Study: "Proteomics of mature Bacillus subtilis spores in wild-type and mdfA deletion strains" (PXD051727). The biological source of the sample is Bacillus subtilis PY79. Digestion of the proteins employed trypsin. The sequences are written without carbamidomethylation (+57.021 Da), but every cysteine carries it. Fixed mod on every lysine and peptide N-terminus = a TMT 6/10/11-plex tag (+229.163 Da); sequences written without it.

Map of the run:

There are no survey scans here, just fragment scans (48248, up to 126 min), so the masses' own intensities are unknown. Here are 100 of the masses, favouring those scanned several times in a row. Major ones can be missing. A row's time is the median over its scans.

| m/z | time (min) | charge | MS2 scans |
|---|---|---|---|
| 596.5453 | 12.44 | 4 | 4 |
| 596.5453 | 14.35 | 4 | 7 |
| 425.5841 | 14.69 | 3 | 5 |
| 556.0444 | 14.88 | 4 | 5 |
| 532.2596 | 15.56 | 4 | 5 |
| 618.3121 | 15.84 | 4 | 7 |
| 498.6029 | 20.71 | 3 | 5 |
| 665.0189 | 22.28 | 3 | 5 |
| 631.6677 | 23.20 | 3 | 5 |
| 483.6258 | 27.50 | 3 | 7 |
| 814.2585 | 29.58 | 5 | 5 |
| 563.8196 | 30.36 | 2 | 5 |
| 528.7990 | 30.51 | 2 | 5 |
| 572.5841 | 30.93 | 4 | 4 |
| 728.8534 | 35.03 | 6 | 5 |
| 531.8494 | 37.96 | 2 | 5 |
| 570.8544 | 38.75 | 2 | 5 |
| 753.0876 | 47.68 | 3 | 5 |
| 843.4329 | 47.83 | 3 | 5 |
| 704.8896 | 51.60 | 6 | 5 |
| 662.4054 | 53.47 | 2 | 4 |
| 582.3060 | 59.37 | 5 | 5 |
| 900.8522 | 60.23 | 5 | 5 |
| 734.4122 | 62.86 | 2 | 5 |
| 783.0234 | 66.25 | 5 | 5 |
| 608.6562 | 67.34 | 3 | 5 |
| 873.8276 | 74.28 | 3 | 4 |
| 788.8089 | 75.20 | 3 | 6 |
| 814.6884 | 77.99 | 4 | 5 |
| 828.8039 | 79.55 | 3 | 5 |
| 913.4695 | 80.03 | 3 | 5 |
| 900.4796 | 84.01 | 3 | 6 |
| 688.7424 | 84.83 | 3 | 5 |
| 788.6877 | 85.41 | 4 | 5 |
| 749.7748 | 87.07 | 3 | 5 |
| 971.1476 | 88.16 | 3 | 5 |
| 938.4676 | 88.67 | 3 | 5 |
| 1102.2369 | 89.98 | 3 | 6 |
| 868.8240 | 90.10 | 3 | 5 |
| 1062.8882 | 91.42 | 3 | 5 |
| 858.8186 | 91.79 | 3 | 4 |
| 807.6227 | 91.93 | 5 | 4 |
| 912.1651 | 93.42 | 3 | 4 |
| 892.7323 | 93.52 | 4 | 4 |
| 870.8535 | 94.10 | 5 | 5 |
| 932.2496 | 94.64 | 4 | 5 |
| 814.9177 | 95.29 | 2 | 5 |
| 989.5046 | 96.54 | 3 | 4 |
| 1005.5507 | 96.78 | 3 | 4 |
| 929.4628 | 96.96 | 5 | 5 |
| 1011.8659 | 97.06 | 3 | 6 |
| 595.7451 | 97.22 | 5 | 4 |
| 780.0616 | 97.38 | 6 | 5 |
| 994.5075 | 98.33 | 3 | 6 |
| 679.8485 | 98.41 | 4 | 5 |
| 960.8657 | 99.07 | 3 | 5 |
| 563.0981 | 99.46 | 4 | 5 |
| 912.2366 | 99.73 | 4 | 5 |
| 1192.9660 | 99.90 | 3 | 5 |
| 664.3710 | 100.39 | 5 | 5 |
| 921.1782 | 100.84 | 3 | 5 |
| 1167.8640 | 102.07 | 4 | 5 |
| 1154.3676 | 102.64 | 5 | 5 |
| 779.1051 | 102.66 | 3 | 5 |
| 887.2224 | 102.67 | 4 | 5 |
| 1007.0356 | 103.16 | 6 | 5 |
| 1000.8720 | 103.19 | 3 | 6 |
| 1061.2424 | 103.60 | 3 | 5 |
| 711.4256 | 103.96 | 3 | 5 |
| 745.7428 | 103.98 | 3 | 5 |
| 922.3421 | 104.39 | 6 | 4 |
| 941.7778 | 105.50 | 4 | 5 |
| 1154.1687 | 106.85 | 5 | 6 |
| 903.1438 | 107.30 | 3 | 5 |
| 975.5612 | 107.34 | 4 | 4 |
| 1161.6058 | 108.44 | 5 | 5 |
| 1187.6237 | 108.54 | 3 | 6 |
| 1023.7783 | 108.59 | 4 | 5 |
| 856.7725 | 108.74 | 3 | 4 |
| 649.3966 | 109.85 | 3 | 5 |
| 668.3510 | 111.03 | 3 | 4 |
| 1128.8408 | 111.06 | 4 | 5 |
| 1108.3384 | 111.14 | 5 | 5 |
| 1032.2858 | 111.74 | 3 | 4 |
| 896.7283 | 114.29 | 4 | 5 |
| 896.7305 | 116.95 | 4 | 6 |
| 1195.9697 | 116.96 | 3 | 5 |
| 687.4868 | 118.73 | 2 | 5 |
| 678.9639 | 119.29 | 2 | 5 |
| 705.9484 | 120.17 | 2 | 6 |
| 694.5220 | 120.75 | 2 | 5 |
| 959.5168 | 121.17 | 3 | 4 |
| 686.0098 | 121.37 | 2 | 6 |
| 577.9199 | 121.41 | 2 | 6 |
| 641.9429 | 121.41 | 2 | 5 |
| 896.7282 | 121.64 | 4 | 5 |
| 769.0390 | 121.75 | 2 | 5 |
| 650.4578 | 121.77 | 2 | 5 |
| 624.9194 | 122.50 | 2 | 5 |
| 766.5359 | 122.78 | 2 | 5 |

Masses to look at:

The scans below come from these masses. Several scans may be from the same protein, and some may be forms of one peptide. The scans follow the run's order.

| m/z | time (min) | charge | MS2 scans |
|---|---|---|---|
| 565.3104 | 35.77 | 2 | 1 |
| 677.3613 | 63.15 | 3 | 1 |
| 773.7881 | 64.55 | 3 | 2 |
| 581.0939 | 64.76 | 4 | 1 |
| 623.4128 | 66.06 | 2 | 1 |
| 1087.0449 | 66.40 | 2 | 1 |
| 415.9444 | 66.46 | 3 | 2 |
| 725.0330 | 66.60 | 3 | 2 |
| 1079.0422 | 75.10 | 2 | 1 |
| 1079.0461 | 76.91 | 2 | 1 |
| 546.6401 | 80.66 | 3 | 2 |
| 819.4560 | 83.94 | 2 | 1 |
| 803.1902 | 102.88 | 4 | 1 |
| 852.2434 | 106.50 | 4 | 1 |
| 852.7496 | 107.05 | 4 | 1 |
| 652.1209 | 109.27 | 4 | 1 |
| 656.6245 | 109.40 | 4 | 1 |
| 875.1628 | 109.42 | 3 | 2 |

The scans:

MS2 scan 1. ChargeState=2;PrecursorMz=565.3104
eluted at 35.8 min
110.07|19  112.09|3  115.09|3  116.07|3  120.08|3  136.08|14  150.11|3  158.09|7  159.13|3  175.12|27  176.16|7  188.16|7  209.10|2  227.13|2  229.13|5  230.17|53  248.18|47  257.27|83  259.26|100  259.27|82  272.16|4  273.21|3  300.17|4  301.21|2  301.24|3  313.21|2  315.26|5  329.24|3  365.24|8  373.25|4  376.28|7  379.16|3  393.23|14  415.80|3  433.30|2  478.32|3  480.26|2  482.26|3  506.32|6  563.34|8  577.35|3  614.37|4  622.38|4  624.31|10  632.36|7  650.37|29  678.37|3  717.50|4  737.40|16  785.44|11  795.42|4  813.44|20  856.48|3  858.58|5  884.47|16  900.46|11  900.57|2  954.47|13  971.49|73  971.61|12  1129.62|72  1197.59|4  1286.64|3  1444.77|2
First choice: YIGSYAAR (90%)
Source protein: Acetate kinase (ackA, P37877)
Identified fragments: 175.12 [y1]; 480.26 [y4]; 624.31 [y6]; 737.40 [y7]; 393.23 [b1]; 506.32 [b2]; 563.34 [b3]; 650.37 [b4]; 813.44 [b5]; 884.47 [b6]; 158.09 [y1-NH3]; 229.13 [y2-NH3]; 300.17 [y3-NH3]; 632.36 [b4-H2O]; 795.42 [b5-H2O]; 365.24 [a1]; 478.32 [a2]; 622.38 [a4]; 785.44 [a5]; 856.48 [a6]; 1129.62 [precursor]; 379.16 [internal GSYA]; 112.09 [immonium R-NH3]; 136.08 [immonium Y]; 230.17 [tag ion]

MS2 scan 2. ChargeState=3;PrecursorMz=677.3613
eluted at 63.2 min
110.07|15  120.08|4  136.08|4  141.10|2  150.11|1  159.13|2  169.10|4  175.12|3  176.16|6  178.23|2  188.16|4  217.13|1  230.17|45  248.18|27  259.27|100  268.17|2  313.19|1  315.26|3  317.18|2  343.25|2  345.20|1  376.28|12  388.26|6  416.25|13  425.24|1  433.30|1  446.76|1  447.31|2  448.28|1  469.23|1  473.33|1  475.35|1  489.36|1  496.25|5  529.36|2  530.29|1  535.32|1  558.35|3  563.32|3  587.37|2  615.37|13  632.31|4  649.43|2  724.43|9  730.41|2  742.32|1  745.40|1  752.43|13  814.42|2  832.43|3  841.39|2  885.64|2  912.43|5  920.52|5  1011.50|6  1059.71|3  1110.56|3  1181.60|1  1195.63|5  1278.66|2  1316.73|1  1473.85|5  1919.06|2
First choice: GTIGGHPAVVAVMDSSFR (99%)
Source protein: Acetyl-coenzyme A carboxylase carboxyl transferase subunit beta (accD, C0SP93)
Identified fragments: 175.12 [y1]; 496.25 [y4]; 742.32 [y6]; 841.39 [y7]; 912.43 [y8]; 1011.50 [y9]; 1110.56 [y10]; 1181.60 [y11]; 1278.66 [y12]; 558.35 [b4]; 615.37 [b5]; 752.43 [b6]; 425.24 [b7++]; 920.52 [b8]; 473.33 [a3]; 587.37 [a5]; 724.43 [a6]; 268.17 [internal PAV]; 110.07 [immonium H]; 120.08 [immonium F]; 230.17 [tag ion]

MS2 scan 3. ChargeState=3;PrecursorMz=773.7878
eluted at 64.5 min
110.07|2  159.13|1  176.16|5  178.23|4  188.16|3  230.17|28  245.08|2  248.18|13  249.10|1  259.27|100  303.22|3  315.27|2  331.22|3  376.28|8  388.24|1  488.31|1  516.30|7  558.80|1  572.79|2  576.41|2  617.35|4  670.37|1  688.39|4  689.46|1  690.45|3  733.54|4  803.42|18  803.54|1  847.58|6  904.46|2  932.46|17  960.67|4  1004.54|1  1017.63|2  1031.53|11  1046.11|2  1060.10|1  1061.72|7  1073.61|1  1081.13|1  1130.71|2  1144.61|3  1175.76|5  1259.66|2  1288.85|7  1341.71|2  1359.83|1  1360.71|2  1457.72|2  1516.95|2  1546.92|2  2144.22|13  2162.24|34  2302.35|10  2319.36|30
First choice: TGQTADEVLNTLNKK (99%)
Source protein: Acetate kinase (ackA, P37877)
Identified fragments: 376.28 [y1]; 733.54 [y2]; 847.58 [y3]; 960.67 [y4]; 1061.72 [y5]; 1175.76 [y6]; 1288.85 [y7]; 1516.95 [y9]; 331.22 [b1]; 388.24 [b2]; 516.30 [b3]; 617.35 [b4]; 688.39 [b5]; 803.42 [b6]; 932.46 [b7]; 1031.53 [b8]; 1144.61 [b9]; 670.37 [b5-H2O]; 1341.71 [b11-H2O]; 303.22 [a1]; 488.31 [a3]; 904.46 [a7]; 2319.36 [precursor]; 230.17 [tag ion]

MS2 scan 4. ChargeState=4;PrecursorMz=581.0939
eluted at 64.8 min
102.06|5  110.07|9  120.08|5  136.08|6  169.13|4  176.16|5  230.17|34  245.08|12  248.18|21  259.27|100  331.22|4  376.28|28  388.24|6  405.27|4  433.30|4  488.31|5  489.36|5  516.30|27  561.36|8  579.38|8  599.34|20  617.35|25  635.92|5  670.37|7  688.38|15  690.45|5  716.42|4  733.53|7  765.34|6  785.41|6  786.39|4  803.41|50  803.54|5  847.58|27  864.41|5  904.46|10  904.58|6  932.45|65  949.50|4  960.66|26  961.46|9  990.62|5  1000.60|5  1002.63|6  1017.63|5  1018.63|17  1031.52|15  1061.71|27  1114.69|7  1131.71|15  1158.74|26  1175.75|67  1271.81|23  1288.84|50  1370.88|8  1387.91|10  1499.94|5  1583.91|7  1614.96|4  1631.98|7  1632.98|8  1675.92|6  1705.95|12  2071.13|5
First choice: TGQTADEVLNTLNKK selected as M+2 (99%)
Source protein: Acetate kinase (ackA, P37877)
Identified fragments: 376.28 [y1]; 733.53 [y2]; 847.58 [y3]; 960.66 [y4]; 1061.71 [y5]; 1175.75 [y6]; 1288.84 [y7]; 1387.91 [y8]; 1631.98 [y10]; 331.22 [b1]; 388.24 [b2]; 516.30 [b3]; 617.35 [b4]; 688.38 [b5]; 803.41 [b6]; 932.45 [b7]; 1031.52 [b8]; 579.38 [y6-H2O++]; 1271.81 [y7-NH3]; 635.92 [y7-H2O++]; 1370.88 [y8-NH3]; 1614.96 [y10-NH3]; 599.34 [b4-H2O]; 670.37 [b5-H2O]; 785.41 [b6-H2O]; 488.31 [a3]; 904.46 [a7]; 245.08 [internal DE]; 102.06 [immonium E]; 230.17 [tag ion]; 1632.98 [y10 isotope]

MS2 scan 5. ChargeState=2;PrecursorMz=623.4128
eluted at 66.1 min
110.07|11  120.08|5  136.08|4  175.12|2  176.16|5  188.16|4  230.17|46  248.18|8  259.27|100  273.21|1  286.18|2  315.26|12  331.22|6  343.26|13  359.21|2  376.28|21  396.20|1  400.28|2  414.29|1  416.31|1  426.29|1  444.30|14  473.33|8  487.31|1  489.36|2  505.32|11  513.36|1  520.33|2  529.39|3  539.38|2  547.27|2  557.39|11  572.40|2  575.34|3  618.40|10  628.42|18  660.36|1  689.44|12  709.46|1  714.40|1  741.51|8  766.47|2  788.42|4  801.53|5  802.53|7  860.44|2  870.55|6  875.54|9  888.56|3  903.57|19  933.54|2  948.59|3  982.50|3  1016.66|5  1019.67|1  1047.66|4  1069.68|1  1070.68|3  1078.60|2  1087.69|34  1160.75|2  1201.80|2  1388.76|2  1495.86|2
First choice: ITLAIEK (99%)
Source protein: Acetyl-coenzyme A carboxylase carboxyl transferase subunit beta (accD, C0SP93)
Identified fragments: 376.28 [y1]; 505.32 [y2]; 618.40 [y3]; 689.44 [y4]; 802.53 [y5]; 903.57 [y6]; 343.26 [b1]; 444.30 [b2]; 557.39 [b3]; 628.42 [b4]; 741.51 [b5]; 870.55 [b6]; 487.31 [y2-H2O]; 426.29 [b2-H2O]; 539.38 [b3-H2O]; 315.26 [a1]; 416.31 [a2]; 529.39 [a3]; 286.18 [internal TLA]; 230.17 [tag ion]

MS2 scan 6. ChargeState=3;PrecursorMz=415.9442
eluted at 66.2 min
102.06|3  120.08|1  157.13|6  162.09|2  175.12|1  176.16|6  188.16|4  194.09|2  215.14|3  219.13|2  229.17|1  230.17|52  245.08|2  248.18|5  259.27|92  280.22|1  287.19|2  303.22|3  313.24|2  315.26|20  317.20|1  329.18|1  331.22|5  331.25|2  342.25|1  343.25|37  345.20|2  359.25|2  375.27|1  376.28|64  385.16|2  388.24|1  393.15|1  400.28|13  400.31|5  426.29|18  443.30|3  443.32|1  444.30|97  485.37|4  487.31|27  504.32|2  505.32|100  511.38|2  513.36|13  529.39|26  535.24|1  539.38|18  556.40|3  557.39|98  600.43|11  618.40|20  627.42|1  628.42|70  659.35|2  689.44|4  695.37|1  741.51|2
Same neutral mass as scan 5, in a different charge state and at about the same time. Shared peaks include scan 5's b2, b3, b4, b5, y1, y2, y3 and y4.
First choice: ITLAIEK (99%)
Source protein: Acetyl-coenzyme A carboxylase carboxyl transferase subunit beta (accD, C0SP93)
Identified fragments: 376.28 [y1]; 505.32 [y2]; 618.40 [y3]; 689.44 [y4]; 343.25 [b1]; 444.30 [b2]; 557.39 [b3]; 628.42 [b4]; 741.51 [b5]; 359.25 [y1-NH3]; 487.31 [y2-H2O]; 426.29 [b2-H2O]; 539.38 [b3-H2O]; 315.26 [a1]; 529.39 [a3]; 600.43 [a4]; 215.14 [internal TL]; 102.06 [immonium E]; 230.17 [tag ion]

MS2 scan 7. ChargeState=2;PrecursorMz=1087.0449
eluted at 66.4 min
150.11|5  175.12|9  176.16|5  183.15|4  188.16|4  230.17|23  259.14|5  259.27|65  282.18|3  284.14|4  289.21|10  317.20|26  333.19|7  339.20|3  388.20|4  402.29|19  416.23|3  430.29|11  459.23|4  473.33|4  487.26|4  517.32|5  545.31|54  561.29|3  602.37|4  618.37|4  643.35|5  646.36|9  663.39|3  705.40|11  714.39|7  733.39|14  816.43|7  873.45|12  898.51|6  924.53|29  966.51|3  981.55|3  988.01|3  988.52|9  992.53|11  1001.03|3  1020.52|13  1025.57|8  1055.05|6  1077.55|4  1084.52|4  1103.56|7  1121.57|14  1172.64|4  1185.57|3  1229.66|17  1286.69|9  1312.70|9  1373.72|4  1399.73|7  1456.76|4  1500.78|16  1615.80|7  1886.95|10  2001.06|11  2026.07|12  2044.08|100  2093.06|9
First choice: SIDTSM[+15.9949]GFTPLAGVAM[+15.9949]GTR (99%)
Source protein: Acetate kinase (ackA, P37877)
Identified fragments: 175.12 [y1]; 333.19 [y3]; 988.52 [y10]; 317.20 [b1]; 430.29 [b2]; 545.31 [b3]; 646.36 [b4]; 733.39 [b5]; 1084.52 [b8]; 1185.57 [b9]; 259.14 [y2-NH3]; 416.23 [y4-CH4SO]; 487.26 [y5-CH4SO]; 643.35 [y7-CH4SO]; 714.39 [y8-CH4SO]; 924.53 [y10-CH4SO]; 1025.57 [y11-CH4SO]; 1172.64 [y12-CH4SO]; 1229.66 [y13-CH4SO]; 816.43 [b6-CH4SO]; 873.45 [b7-CH4SO]; 1020.52 [b8-CH4SO]; 1121.57 [b9-CH4SO]; 289.21 [a1]; 402.29 [a2]; 517.32 [a3]; 618.37 [a4]; 705.40 [a5]; 1055.05 [precursor-CH4SO++]; 282.18 [internal PLA]; 339.20 [internal PLAG]; 230.17 [tag ion]

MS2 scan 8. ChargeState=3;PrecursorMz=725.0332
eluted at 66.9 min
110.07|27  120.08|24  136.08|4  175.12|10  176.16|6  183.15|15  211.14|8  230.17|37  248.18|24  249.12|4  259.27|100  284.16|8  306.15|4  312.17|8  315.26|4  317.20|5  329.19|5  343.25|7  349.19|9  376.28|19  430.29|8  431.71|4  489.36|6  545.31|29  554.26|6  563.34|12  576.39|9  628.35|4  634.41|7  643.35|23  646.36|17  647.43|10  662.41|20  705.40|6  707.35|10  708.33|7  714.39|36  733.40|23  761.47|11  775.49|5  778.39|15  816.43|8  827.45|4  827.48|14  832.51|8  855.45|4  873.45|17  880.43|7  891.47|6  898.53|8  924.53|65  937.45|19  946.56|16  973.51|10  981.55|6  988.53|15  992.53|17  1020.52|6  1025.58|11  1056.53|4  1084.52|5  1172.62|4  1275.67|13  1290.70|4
Same neutral mass as scan 7, at another charge and at about the same time. The peaks in common include that scan's b1, b2, b3, b4, b5, b8, y1 and y10.
First choice: SIDTSM[+15.9949]GFTPLAGVAM[+15.9949]GTR (99%)
Source protein: Acetate kinase (ackA, P37877)
Identified fragments: 175.12 [y1]; 707.35 [y7]; 778.39 [y8]; 891.47 [y9]; 988.53 [y10]; 317.20 [b1]; 430.29 [b2]; 545.31 [b3]; 646.36 [b4]; 733.40 [b5]; 880.43 [b6]; 937.45 [b7]; 1084.52 [b8]; 643.35 [y7-CH4SO]; 714.39 [y8-CH4SO]; 827.48 [y9-CH4SO]; 924.53 [y10-CH4SO]; 1025.58 [y11-CH4SO]; 1275.67 [y13-H2O]; 628.35 [b4-H2O]; 816.43 [b6-CH4SO]; 873.45 [b7-CH4SO]; 1020.52 [b8-CH4SO]; 705.40 [a5]; 1056.53 [a8]; 306.15 [internal GFT]; 120.08 [immonium F]; 230.17 [tag ion]

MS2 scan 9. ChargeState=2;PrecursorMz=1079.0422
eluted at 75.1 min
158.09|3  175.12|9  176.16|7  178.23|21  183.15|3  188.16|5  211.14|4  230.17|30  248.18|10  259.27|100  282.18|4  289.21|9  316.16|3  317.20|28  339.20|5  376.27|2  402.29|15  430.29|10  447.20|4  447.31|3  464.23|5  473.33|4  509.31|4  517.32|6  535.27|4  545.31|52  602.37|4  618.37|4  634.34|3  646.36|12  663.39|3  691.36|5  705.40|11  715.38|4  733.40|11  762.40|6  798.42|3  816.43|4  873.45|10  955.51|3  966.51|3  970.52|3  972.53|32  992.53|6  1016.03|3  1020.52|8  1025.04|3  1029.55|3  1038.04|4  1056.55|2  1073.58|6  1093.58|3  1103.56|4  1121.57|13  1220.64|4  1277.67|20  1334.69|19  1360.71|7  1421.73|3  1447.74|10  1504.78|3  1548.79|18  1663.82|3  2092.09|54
Relative to scan 7, this peptide measures about 16.01 Da lighter. The peaks in common include scan 7's b1, b2, b3, b4, b5 and y1. Shifted by that mass: that scan's y10 to 972.53.
First choice: SIDTSM[+15.9949]GFTPLAGVAMGTR (90%)
Source protein: Acetate kinase (ackA, P37877)
Identified fragments: 175.12 [y1]; 464.23 [y4]; 535.27 [y5]; 634.34 [y6]; 691.36 [y7]; 762.40 [y8]; 972.53 [y10]; 1073.58 [y11]; 1220.64 [y12]; 1277.67 [y13]; 317.20 [b1]; 430.29 [b2]; 545.31 [b3]; 646.36 [b4]; 733.40 [b5]; 158.09 [y1-NH3]; 316.16 [y3-NH3]; 447.20 [y4-NH3]; 955.51 [y10-NH3]; 1056.55 [y11-NH3]; 1360.71 [y14-CH4SO]; 1447.74 [y15-CH4SO]; 1548.79 [y16-CH4SO]; 1663.82 [y17-CH4SO]; 715.38 [b5-H2O]; 816.43 [b6-CH4SO]; 873.45 [b7-CH4SO]; 1020.52 [b8-CH4SO]; 1121.57 [b9-CH4SO]; 289.21 [a1]; 402.29 [a2]; 517.32 [a3]; 618.37 [a4]; 705.40 [a5]; 282.18 [internal PLA]; 339.20 [internal PLAG]; 509.31 [internal PLAGVA]; 230.17 [tag ion]

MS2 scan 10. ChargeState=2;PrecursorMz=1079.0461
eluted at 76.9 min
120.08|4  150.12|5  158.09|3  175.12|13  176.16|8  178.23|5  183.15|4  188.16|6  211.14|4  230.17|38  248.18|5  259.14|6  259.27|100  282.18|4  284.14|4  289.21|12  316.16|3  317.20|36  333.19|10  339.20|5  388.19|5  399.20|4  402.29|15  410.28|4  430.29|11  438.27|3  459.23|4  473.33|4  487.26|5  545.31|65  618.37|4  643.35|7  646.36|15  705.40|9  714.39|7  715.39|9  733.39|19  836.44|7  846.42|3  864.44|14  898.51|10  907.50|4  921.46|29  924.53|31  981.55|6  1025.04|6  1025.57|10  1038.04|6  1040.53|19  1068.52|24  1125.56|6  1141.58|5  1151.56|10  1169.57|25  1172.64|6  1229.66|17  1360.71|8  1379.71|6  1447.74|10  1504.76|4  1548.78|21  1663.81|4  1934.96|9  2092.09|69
The same precursor as scan 9, but 2 min later. A modification may sit on another residue here, which would move the fragments between the two sites. Recurring here: that scan's b1, b2, b3, b4, b5 and y1.
First choice: SIDTSMGFTPLAGVAM[+15.9949]GTR (99%)
Source protein: Acetate kinase (ackA, P37877)
Identified fragments: 175.12 [y1]; 333.19 [y3]; 317.20 [b1]; 430.29 [b2]; 545.31 [b3]; 646.36 [b4]; 733.39 [b5]; 864.44 [b6]; 921.46 [b7]; 1068.52 [b8]; 1169.57 [b9]; 1379.71 [b11]; 158.09 [y1-NH3]; 259.14 [y2-NH3]; 316.16 [y3-NH3]; 487.26 [y5-CH4SO]; 643.35 [y7-CH4SO]; 714.39 [y8-CH4SO]; 924.53 [y10-CH4SO]; 1172.64 [y12-CH4SO]; 1229.66 [y13-CH4SO]; 1360.71 [y14-CH4SO]; 1447.74 [y15-CH4SO]; 1548.78 [y16-CH4SO]; 1663.81 [y17-CH4SO]; 715.39 [b5-H2O]; 846.42 [b6-H2O]; 1151.56 [b9-H2O]; 289.21 [a1]; 402.29 [a2]; 618.37 [a4]; 705.40 [a5]; 836.44 [a6]; 1040.53 [a8]; 1141.58 [a9]; 282.18 [internal PLA]; 339.20 [internal PLAG]; 438.27 [internal PLAGV]; 120.08 [immonium F]; 230.17 [tag ion]

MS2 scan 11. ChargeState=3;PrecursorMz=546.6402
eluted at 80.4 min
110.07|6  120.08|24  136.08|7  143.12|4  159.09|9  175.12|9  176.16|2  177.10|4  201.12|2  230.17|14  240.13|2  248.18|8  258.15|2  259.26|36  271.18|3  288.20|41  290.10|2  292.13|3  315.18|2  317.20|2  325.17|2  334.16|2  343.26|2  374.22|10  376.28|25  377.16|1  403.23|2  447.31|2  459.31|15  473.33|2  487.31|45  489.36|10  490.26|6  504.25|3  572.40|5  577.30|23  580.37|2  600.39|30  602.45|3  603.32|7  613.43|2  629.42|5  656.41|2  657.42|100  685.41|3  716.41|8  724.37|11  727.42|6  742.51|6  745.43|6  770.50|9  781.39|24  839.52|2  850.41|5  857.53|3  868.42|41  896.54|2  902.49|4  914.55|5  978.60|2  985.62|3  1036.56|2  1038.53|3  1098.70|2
First choice: SGLLGISGFSSDLR (99%)
Source protein: Acetate kinase (ackA, P37877)
Identified fragments: 175.12 [y1]; 288.20 [y2]; 403.23 [y3]; 490.26 [y4]; 577.30 [y5]; 724.37 [y6]; 781.39 [y7]; 868.42 [y8]; 1038.53 [y10]; 317.20 [b1]; 374.22 [b2]; 487.31 [b3]; 600.39 [b4]; 657.42 [b5]; 770.50 [b6]; 857.53 [b7]; 914.55 [b8]; 271.18 [y2-NH3]; 850.41 [y8-H2O]; 839.52 [b7-H2O]; 896.54 [b8-H2O]; 459.31 [a3]; 572.40 [a4]; 629.42 [a5]; 742.51 [a6]; 201.12 [internal IS]; 240.13 [internal GIS-H2O]; 258.15 [internal GIS]; 290.10 [internal SSD]; 292.13 [internal SGF]; 120.08 [immonium F]; 230.17 [tag ion]

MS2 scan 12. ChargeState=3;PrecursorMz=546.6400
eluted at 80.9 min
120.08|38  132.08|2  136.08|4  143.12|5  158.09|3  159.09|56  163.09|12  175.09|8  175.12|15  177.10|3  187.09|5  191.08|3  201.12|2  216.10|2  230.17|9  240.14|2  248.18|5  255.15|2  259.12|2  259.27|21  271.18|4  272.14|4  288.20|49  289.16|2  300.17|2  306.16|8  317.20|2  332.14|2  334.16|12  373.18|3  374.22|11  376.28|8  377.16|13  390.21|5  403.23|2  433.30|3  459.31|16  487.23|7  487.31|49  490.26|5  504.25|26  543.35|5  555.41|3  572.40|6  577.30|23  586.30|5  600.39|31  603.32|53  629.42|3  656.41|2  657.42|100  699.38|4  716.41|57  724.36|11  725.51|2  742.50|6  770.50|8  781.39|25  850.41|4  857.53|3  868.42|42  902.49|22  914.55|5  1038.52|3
The same precursor as scan 11. Recurring here: scan 11's y2, y3, y4, y5, y6, y7, y8 and y10.
First choice: SGLLGISGFSSDLR (99%)
Source protein: Acetate kinase (ackA, P37877)
Identified fragments: 175.12 [y1]; 288.20 [y2]; 403.23 [y3]; 490.26 [y4]; 577.30 [y5]; 724.36 [y6]; 781.39 [y7]; 868.42 [y8]; 1038.52 [y10]; 317.20 [b1]; 374.22 [b2]; 487.31 [b3]; 600.39 [b4]; 657.42 [b5]; 770.50 [b6]; 857.53 [b7]; 914.55 [b8]; 158.09 [y1-NH3]; 271.18 [y2-NH3]; 850.41 [y8-H2O]; 459.31 [a3]; 572.40 [a4]; 629.42 [a5]; 742.50 [a6]; 201.12 [internal IS]; 120.08 [immonium F]; 230.17 [tag ion]

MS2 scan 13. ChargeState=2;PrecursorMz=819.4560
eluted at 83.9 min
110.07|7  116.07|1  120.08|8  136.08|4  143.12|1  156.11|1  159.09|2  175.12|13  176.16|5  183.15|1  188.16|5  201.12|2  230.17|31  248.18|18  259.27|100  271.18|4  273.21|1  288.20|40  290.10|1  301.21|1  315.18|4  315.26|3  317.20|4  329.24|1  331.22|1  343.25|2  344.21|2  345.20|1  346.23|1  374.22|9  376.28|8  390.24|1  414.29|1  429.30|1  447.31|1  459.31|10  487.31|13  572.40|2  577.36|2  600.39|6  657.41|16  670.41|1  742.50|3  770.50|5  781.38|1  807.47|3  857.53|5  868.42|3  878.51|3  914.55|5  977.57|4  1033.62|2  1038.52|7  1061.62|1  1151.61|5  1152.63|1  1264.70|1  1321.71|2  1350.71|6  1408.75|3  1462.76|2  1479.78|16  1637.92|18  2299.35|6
The same neutral mass as scan 12, at another charge, but 3 min later. The peaks in common include scan 12's b6, b7, b8, y1, y2, y7, y8 and y10.
First choice: SGLLGISGFSSDLR (99%)
Source protein: Acetate kinase (ackA, P37877)
Identified fragments: 175.12 [y1]; 288.20 [y2]; 781.38 [y7]; 868.42 [y8]; 1038.52 [y10]; 1151.61 [y11]; 1264.70 [y12]; 1321.71 [y13]; 317.20 [b1]; 374.22 [b2]; 487.31 [b3]; 600.39 [b4]; 657.41 [b5]; 770.50 [b6]; 857.53 [b7]; 914.55 [b8]; 1061.62 [b9]; 1350.71 [b12]; 271.18 [y2-NH3]; 346.23 [a2]; 459.31 [a3]; 572.40 [a4]; 742.50 [a6]; 1033.62 [a9]; 1637.92 [precursor]; 290.10 [internal SSD]; 120.08 [immonium F]; 230.17 [tag ion]

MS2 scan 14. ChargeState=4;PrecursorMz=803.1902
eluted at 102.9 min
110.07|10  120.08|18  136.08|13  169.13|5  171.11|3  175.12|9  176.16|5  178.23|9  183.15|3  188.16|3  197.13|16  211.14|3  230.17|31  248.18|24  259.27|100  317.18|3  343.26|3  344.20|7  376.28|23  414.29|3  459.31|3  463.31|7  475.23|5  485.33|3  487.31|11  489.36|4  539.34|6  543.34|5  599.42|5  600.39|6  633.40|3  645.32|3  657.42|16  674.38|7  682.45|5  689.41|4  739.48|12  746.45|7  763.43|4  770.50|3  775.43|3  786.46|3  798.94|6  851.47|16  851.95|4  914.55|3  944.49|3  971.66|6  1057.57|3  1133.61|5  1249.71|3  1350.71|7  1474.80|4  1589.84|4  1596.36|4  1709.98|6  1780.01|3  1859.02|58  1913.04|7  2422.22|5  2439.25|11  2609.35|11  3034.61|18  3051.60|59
First choice: SGLLGISGFSSDLRDIVEATKEGNER selected as M+1 (90%)
Source protein: Acetate kinase (ackA, P37877)
Identified fragments: 175.12 [y1]; 475.23 [y4]; 1133.61 [y8]; 1474.80 [y11]; 1589.84 [y12]; 1859.02 [y14]; 2439.25 [y20]; 2609.35 [y22]; 487.31 [b3]; 600.39 [b4]; 657.42 [b5]; 770.50 [b6]; 914.55 [b8]; 1350.71 [b12]; 3034.61 [b25]; 944.49 [y6-NH3]; 2422.22 [y20-NH3]; 459.31 [a3]; 120.08 [immonium F]; 230.17 [tag ion]

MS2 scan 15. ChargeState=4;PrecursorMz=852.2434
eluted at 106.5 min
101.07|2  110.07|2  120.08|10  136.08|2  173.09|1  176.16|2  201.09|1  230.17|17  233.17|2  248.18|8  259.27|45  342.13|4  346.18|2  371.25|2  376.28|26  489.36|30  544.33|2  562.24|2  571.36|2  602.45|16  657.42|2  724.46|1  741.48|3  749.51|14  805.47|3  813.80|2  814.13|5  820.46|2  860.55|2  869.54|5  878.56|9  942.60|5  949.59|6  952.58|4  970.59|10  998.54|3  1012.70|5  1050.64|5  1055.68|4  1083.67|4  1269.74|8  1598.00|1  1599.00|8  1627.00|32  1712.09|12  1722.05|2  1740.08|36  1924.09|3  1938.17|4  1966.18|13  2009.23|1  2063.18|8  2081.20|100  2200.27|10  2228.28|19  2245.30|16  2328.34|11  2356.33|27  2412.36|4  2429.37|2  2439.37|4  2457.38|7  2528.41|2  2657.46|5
First choice: RIIEQTIGEKLPEDFQTAEFLLK (99%)
Source protein: Acetyl-coenzyme A carboxylase carboxyl transferase subunit beta (accD, C0SP93)
Identified fragments: 376.28 [y1]; 489.36 [y2]; 602.45 [y3]; 749.51 [y4]; 878.56 [y5]; 949.59 [y6]; 1050.64 [y7]; 741.48 [b4]; 371.25 [b4++]; 869.54 [b5]; 970.59 [b6]; 1083.67 [b7]; 1269.74 [b9]; 1627.00 [b10]; 1740.08 [b11]; 1966.18 [b13]; 2081.20 [b14]; 2228.28 [b15]; 2356.33 [b16]; 2457.38 [b17]; 2528.41 [b18]; 2657.46 [b19]; 860.55 [y5-H2O]; 724.46 [b4-NH3]; 952.58 [b6-H2O]; 2439.37 [b17-H2O]; 942.60 [a6]; 1055.68 [a7]; 1599.00 [a10]; 1712.09 [a11]; 1938.17 [a13]; 2200.27 [a15]; 2328.34 [a16]; 2429.37 [a17]; 173.09 [internal TA]; 201.09 [internal AE]; 342.13 [internal PED]; 544.33 [internal GEK]; 657.42 [internal IGEK]; 101.07 [immonium Q]; 120.08 [immonium F]; 230.17 [tag ion]

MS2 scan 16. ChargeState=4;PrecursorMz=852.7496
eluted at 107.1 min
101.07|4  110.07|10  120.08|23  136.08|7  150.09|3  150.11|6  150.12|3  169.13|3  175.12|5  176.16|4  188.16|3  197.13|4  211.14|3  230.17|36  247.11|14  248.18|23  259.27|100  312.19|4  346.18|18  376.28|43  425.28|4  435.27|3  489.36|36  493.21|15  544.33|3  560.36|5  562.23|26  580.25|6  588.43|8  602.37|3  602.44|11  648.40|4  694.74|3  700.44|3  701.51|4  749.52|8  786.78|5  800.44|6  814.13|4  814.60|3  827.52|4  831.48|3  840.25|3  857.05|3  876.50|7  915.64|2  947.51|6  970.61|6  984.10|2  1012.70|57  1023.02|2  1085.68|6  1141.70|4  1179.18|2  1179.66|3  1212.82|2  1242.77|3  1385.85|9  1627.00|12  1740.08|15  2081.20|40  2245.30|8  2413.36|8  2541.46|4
First choice: RIIEQTIGEKLPEDFQTAEFLLK selected as M+2 (90%)
Source protein: Acetyl-coenzyme A carboxylase carboxyl transferase subunit beta (accD, C0SP93)
Identified fragments: 376.28 [y1]; 489.36 [y2]; 602.44 [y3]; 749.52 [y4]; 435.27 [b5++]; 1627.00 [b10]; 1740.08 [b11]; 2081.20 [b14]; 544.33 [internal GEK]; 101.07 [immonium Q]; 120.08 [immonium F]; 230.17 [tag ion]

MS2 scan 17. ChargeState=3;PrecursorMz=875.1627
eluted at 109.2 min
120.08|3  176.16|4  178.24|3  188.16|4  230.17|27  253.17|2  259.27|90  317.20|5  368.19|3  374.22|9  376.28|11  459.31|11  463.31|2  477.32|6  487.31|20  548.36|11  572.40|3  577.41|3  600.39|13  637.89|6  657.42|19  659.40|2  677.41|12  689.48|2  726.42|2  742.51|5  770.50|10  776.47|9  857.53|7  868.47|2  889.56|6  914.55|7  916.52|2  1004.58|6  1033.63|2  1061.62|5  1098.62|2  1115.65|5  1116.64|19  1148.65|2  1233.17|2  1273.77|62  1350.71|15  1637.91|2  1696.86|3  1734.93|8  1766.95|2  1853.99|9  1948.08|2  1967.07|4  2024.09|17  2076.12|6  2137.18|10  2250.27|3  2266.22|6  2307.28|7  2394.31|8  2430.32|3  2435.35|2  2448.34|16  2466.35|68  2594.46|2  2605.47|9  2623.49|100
Against scan 11, this peptide measures about 985.57 Da heavier. Shared peaks include that scan's b1, b2, b3, b4, b5, b6, b7 and b8. Shifted by that mass: that scan's y2 to 1273.77 (y9 here), y7 to 1766.95 (y14 here), y8 to 1853.99 (y15 here), y10 to 2024.09 (y17 here).
First choice: SGLLGISGFSSDLRDIVEATK (99%)
Source protein: Acetate kinase (ackA, P37877)
Identified fragments: 376.28 [y1]; 477.32 [y2]; 548.36 [y3]; 677.41 [y4]; 776.47 [y5]; 889.56 [y6]; 1004.58 [y7]; 1273.77 [y9]; 1766.95 [y14]; 1853.99 [y15]; 1967.07 [y16]; 2024.09 [y17]; 2137.18 [y18]; 2250.27 [y19]; 2307.28 [y20]; 317.20 [b1]; 374.22 [b2]; 487.31 [b3]; 600.39 [b4]; 657.42 [b5]; 770.50 [b6]; 857.53 [b7]; 914.55 [b8]; 1061.62 [b9]; 1148.65 [b10]; 1350.71 [b12]; 1734.93 [b15]; 2076.12 [b18]; 659.40 [y4-H2O]; 459.31 [a3]; 572.40 [a4]; 742.51 [a6]; 1033.63 [a9]; 2623.49 [precursor]; 120.08 [immonium F]; 230.17 [tag ion]

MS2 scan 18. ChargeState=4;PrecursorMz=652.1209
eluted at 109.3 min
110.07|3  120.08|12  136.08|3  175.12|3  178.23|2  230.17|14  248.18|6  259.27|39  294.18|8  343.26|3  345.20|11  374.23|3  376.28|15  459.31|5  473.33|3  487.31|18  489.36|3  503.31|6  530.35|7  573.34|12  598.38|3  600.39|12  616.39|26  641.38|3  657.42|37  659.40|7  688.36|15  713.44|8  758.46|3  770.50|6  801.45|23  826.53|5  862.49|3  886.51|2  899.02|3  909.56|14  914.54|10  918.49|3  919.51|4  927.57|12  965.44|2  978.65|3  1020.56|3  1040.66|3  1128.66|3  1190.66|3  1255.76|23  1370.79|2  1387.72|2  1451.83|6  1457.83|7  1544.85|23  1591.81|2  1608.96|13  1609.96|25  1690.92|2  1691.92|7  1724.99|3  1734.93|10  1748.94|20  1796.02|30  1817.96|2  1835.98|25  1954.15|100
Compared with scan 17, this peptide measures about 18.01 Da lighter. Shared peaks include scan 17's b2, b3, b4, b5, b6, b15 and y1. Moved by the same mass: that scan's y2 to 459.31, y3 to 530.35, y4 to 659.40, y5 to 758.46, y9 to 1255.76.
First choice: SGLLGISGFSSDLRDIVEAT[-18.0106]K (90%)
Source protein: Acetate kinase (ackA, P37877)
Identified fragments: 376.28 [y1]; 459.31 [y2]; 530.35 [y3]; 659.40 [y4]; 758.46 [y5]; 1255.76 [y9]; 1370.79 [y10]; 1457.83 [y11]; 1544.85 [y12]; 1691.92 [y13]; 1748.94 [y14]; 1835.98 [y15]; 918.49 [y15++]; 374.23 [b2]; 487.31 [b3]; 600.39 [b4]; 657.42 [b5]; 770.50 [b6]; 1734.93 [b15]; 641.38 [y4-H2O]; 1817.96 [y15-H2O]; 801.45 [b14-H2O++]; 120.08 [immonium F]; 230.17 [tag ion]

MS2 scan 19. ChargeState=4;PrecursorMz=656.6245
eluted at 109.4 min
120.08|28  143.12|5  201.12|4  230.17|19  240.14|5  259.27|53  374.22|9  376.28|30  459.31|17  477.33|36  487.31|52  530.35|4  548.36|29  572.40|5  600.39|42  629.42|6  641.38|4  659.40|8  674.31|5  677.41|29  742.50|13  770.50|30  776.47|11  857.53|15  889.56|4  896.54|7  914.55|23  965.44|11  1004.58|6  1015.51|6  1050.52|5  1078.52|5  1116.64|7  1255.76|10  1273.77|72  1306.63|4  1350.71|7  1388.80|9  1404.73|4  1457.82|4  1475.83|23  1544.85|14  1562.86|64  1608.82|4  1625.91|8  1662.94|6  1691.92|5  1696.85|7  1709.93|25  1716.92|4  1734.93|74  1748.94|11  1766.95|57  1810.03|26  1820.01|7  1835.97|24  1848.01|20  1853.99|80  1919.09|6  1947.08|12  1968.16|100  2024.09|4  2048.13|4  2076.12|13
The same neutral mass as scan 17, in a different charge state and at about the same time. The peaks in common include scan 17's y4, y5, y6, y7, y9, y14, y15 and y17.
First choice: SGLLGISGFSSDLRDIVEATK (99%)
Source protein: Acetate kinase (ackA, P37877)
Identified fragments: 376.28 [y1]; 477.33 [y2]; 548.36 [y3]; 677.41 [y4]; 776.47 [y5]; 889.56 [y6]; 1004.58 [y7]; 1273.77 [y9]; 1388.80 [y10]; 1475.83 [y11]; 1562.86 [y12]; 1709.93 [y13]; 1766.95 [y14]; 1853.99 [y15]; 2024.09 [y17]; 374.22 [b2]; 487.31 [b3]; 600.39 [b4]; 770.50 [b6]; 857.53 [b7]; 914.55 [b8]; 1350.71 [b12]; 1734.93 [b15]; 1848.01 [b16]; 1947.08 [b17]; 2076.12 [b18]; 530.35 [y3-H2O]; 659.40 [y4-H2O]; 1255.76 [y9-H2O]; 1457.82 [y11-H2O]; 1544.85 [y12-H2O]; 1691.92 [y13-H2O]; 1748.94 [y14-H2O]; 1835.97 [y15-H2O]; 896.54 [b8-H2O]; 1716.92 [b15-H2O]; 459.31 [a3]; 572.40 [a4]; 742.50 [a6]; 1820.01 [a16]; 1919.09 [a17]; 2048.13 [a18]; 201.12 [internal IS]; 120.08 [immonium F]; 230.17 [tag ion]

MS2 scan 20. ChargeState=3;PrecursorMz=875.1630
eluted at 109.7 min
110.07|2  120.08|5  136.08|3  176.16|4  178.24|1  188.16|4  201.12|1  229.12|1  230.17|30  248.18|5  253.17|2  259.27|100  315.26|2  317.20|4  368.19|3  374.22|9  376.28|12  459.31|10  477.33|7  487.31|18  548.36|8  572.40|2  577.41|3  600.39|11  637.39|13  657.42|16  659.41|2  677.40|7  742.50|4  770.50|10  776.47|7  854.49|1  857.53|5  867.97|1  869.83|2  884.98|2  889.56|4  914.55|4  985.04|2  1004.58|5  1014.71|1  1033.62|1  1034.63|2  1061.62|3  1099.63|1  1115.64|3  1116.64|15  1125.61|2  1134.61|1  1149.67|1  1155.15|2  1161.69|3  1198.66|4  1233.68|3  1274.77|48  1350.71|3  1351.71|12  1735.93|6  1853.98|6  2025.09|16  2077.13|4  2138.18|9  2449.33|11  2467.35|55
Same precursor as scan 17. The peaks in common include scan 17's y1, y2, y3, y4, y5, y6, y7 and y15.
First choice: SGLLGISGFSSDLRDIVEATK (99%)
Source protein: Acetate kinase (ackA, P37877)
Identified fragments: 376.28 [y1]; 477.33 [y2]; 548.36 [y3]; 677.40 [y4]; 776.47 [y5]; 889.56 [y6]; 1004.58 [y7]; 637.39 [y9++]; 1853.98 [y15]; 317.20 [b1]; 374.22 [b2]; 487.31 [b3]; 600.39 [b4]; 657.42 [b5]; 770.50 [b6]; 857.53 [b7]; 914.55 [b8]; 1061.62 [b9]; 1350.71 [b12]; 867.97 [b15++]; 459.31 [a3]; 572.40 [a4]; 742.50 [a6]; 1033.62 [a9]; 120.08 [immonium F]; 230.17 [tag ion]

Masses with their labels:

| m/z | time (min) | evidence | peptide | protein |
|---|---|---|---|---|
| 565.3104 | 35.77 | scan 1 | YIGSYAAR | ackA |
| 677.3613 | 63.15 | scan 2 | GTIGGHPAVVAVMDSSFR | accD |
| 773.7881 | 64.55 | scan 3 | TGQTADEVLNTLNKK | ackA |
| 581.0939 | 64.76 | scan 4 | TGQTADEVLNTLNKK selected as M+2 | ackA |
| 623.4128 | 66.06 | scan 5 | ITLAIEK | accD |
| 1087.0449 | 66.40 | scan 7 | SIDTSM[+15.9949]GFTPLAGVAM[+15.9949]GTR | ackA |
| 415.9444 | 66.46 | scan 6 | ITLAIEK | accD |
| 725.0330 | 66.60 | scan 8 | SIDTSM[+15.9949]GFTPLAGVAM[+15.9949]GTR | ackA |
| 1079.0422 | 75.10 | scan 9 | SIDTSM[+15.9949]GFTPLAGVAMGTR | ackA |
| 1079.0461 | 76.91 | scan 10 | SIDTSMGFTPLAGVAM[+15.9949]GTR | ackA |
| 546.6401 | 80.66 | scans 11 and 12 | SGLLGISGFSSDLR | ackA |
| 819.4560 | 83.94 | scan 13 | SGLLGISGFSSDLR | ackA |
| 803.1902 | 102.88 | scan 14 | SGLLGISGFSSDLRDIVEATKEGNER selected as M+1 | ackA |
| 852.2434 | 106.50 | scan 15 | RIIEQTIGEKLPEDFQTAEFLLK | accD |
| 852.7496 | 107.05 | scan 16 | RIIEQTIGEKLPEDFQTAEFLLK selected as M+2 | accD |
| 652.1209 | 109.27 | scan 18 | SGLLGISGFSSDLRDIVEAT[-18.0106]K | ackA |
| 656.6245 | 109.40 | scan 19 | SGLLGISGFSSDLRDIVEATK | ackA |
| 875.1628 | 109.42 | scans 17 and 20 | SGLLGISGFSSDLRDIVEATK | ackA |

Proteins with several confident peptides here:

- Scans 1, 3, 4, 7, 8, 9, 10, 11, 12, 13, 14, 17, 18, 19 and 20: 6 peptides of Acetate kinase (ackA, P37877). These scans cover residues 221-239, 255-295 and 310-317 of its 395 residues.
- Scans 2, 5, 6, 15 and 16: 3 peptides of Acetyl-coenzyme A carboxylase carboxyl transferase subunit beta (accD, C0SP93). These scans cover residues 115-132, 144-150 and 233-255 of its 290 residues.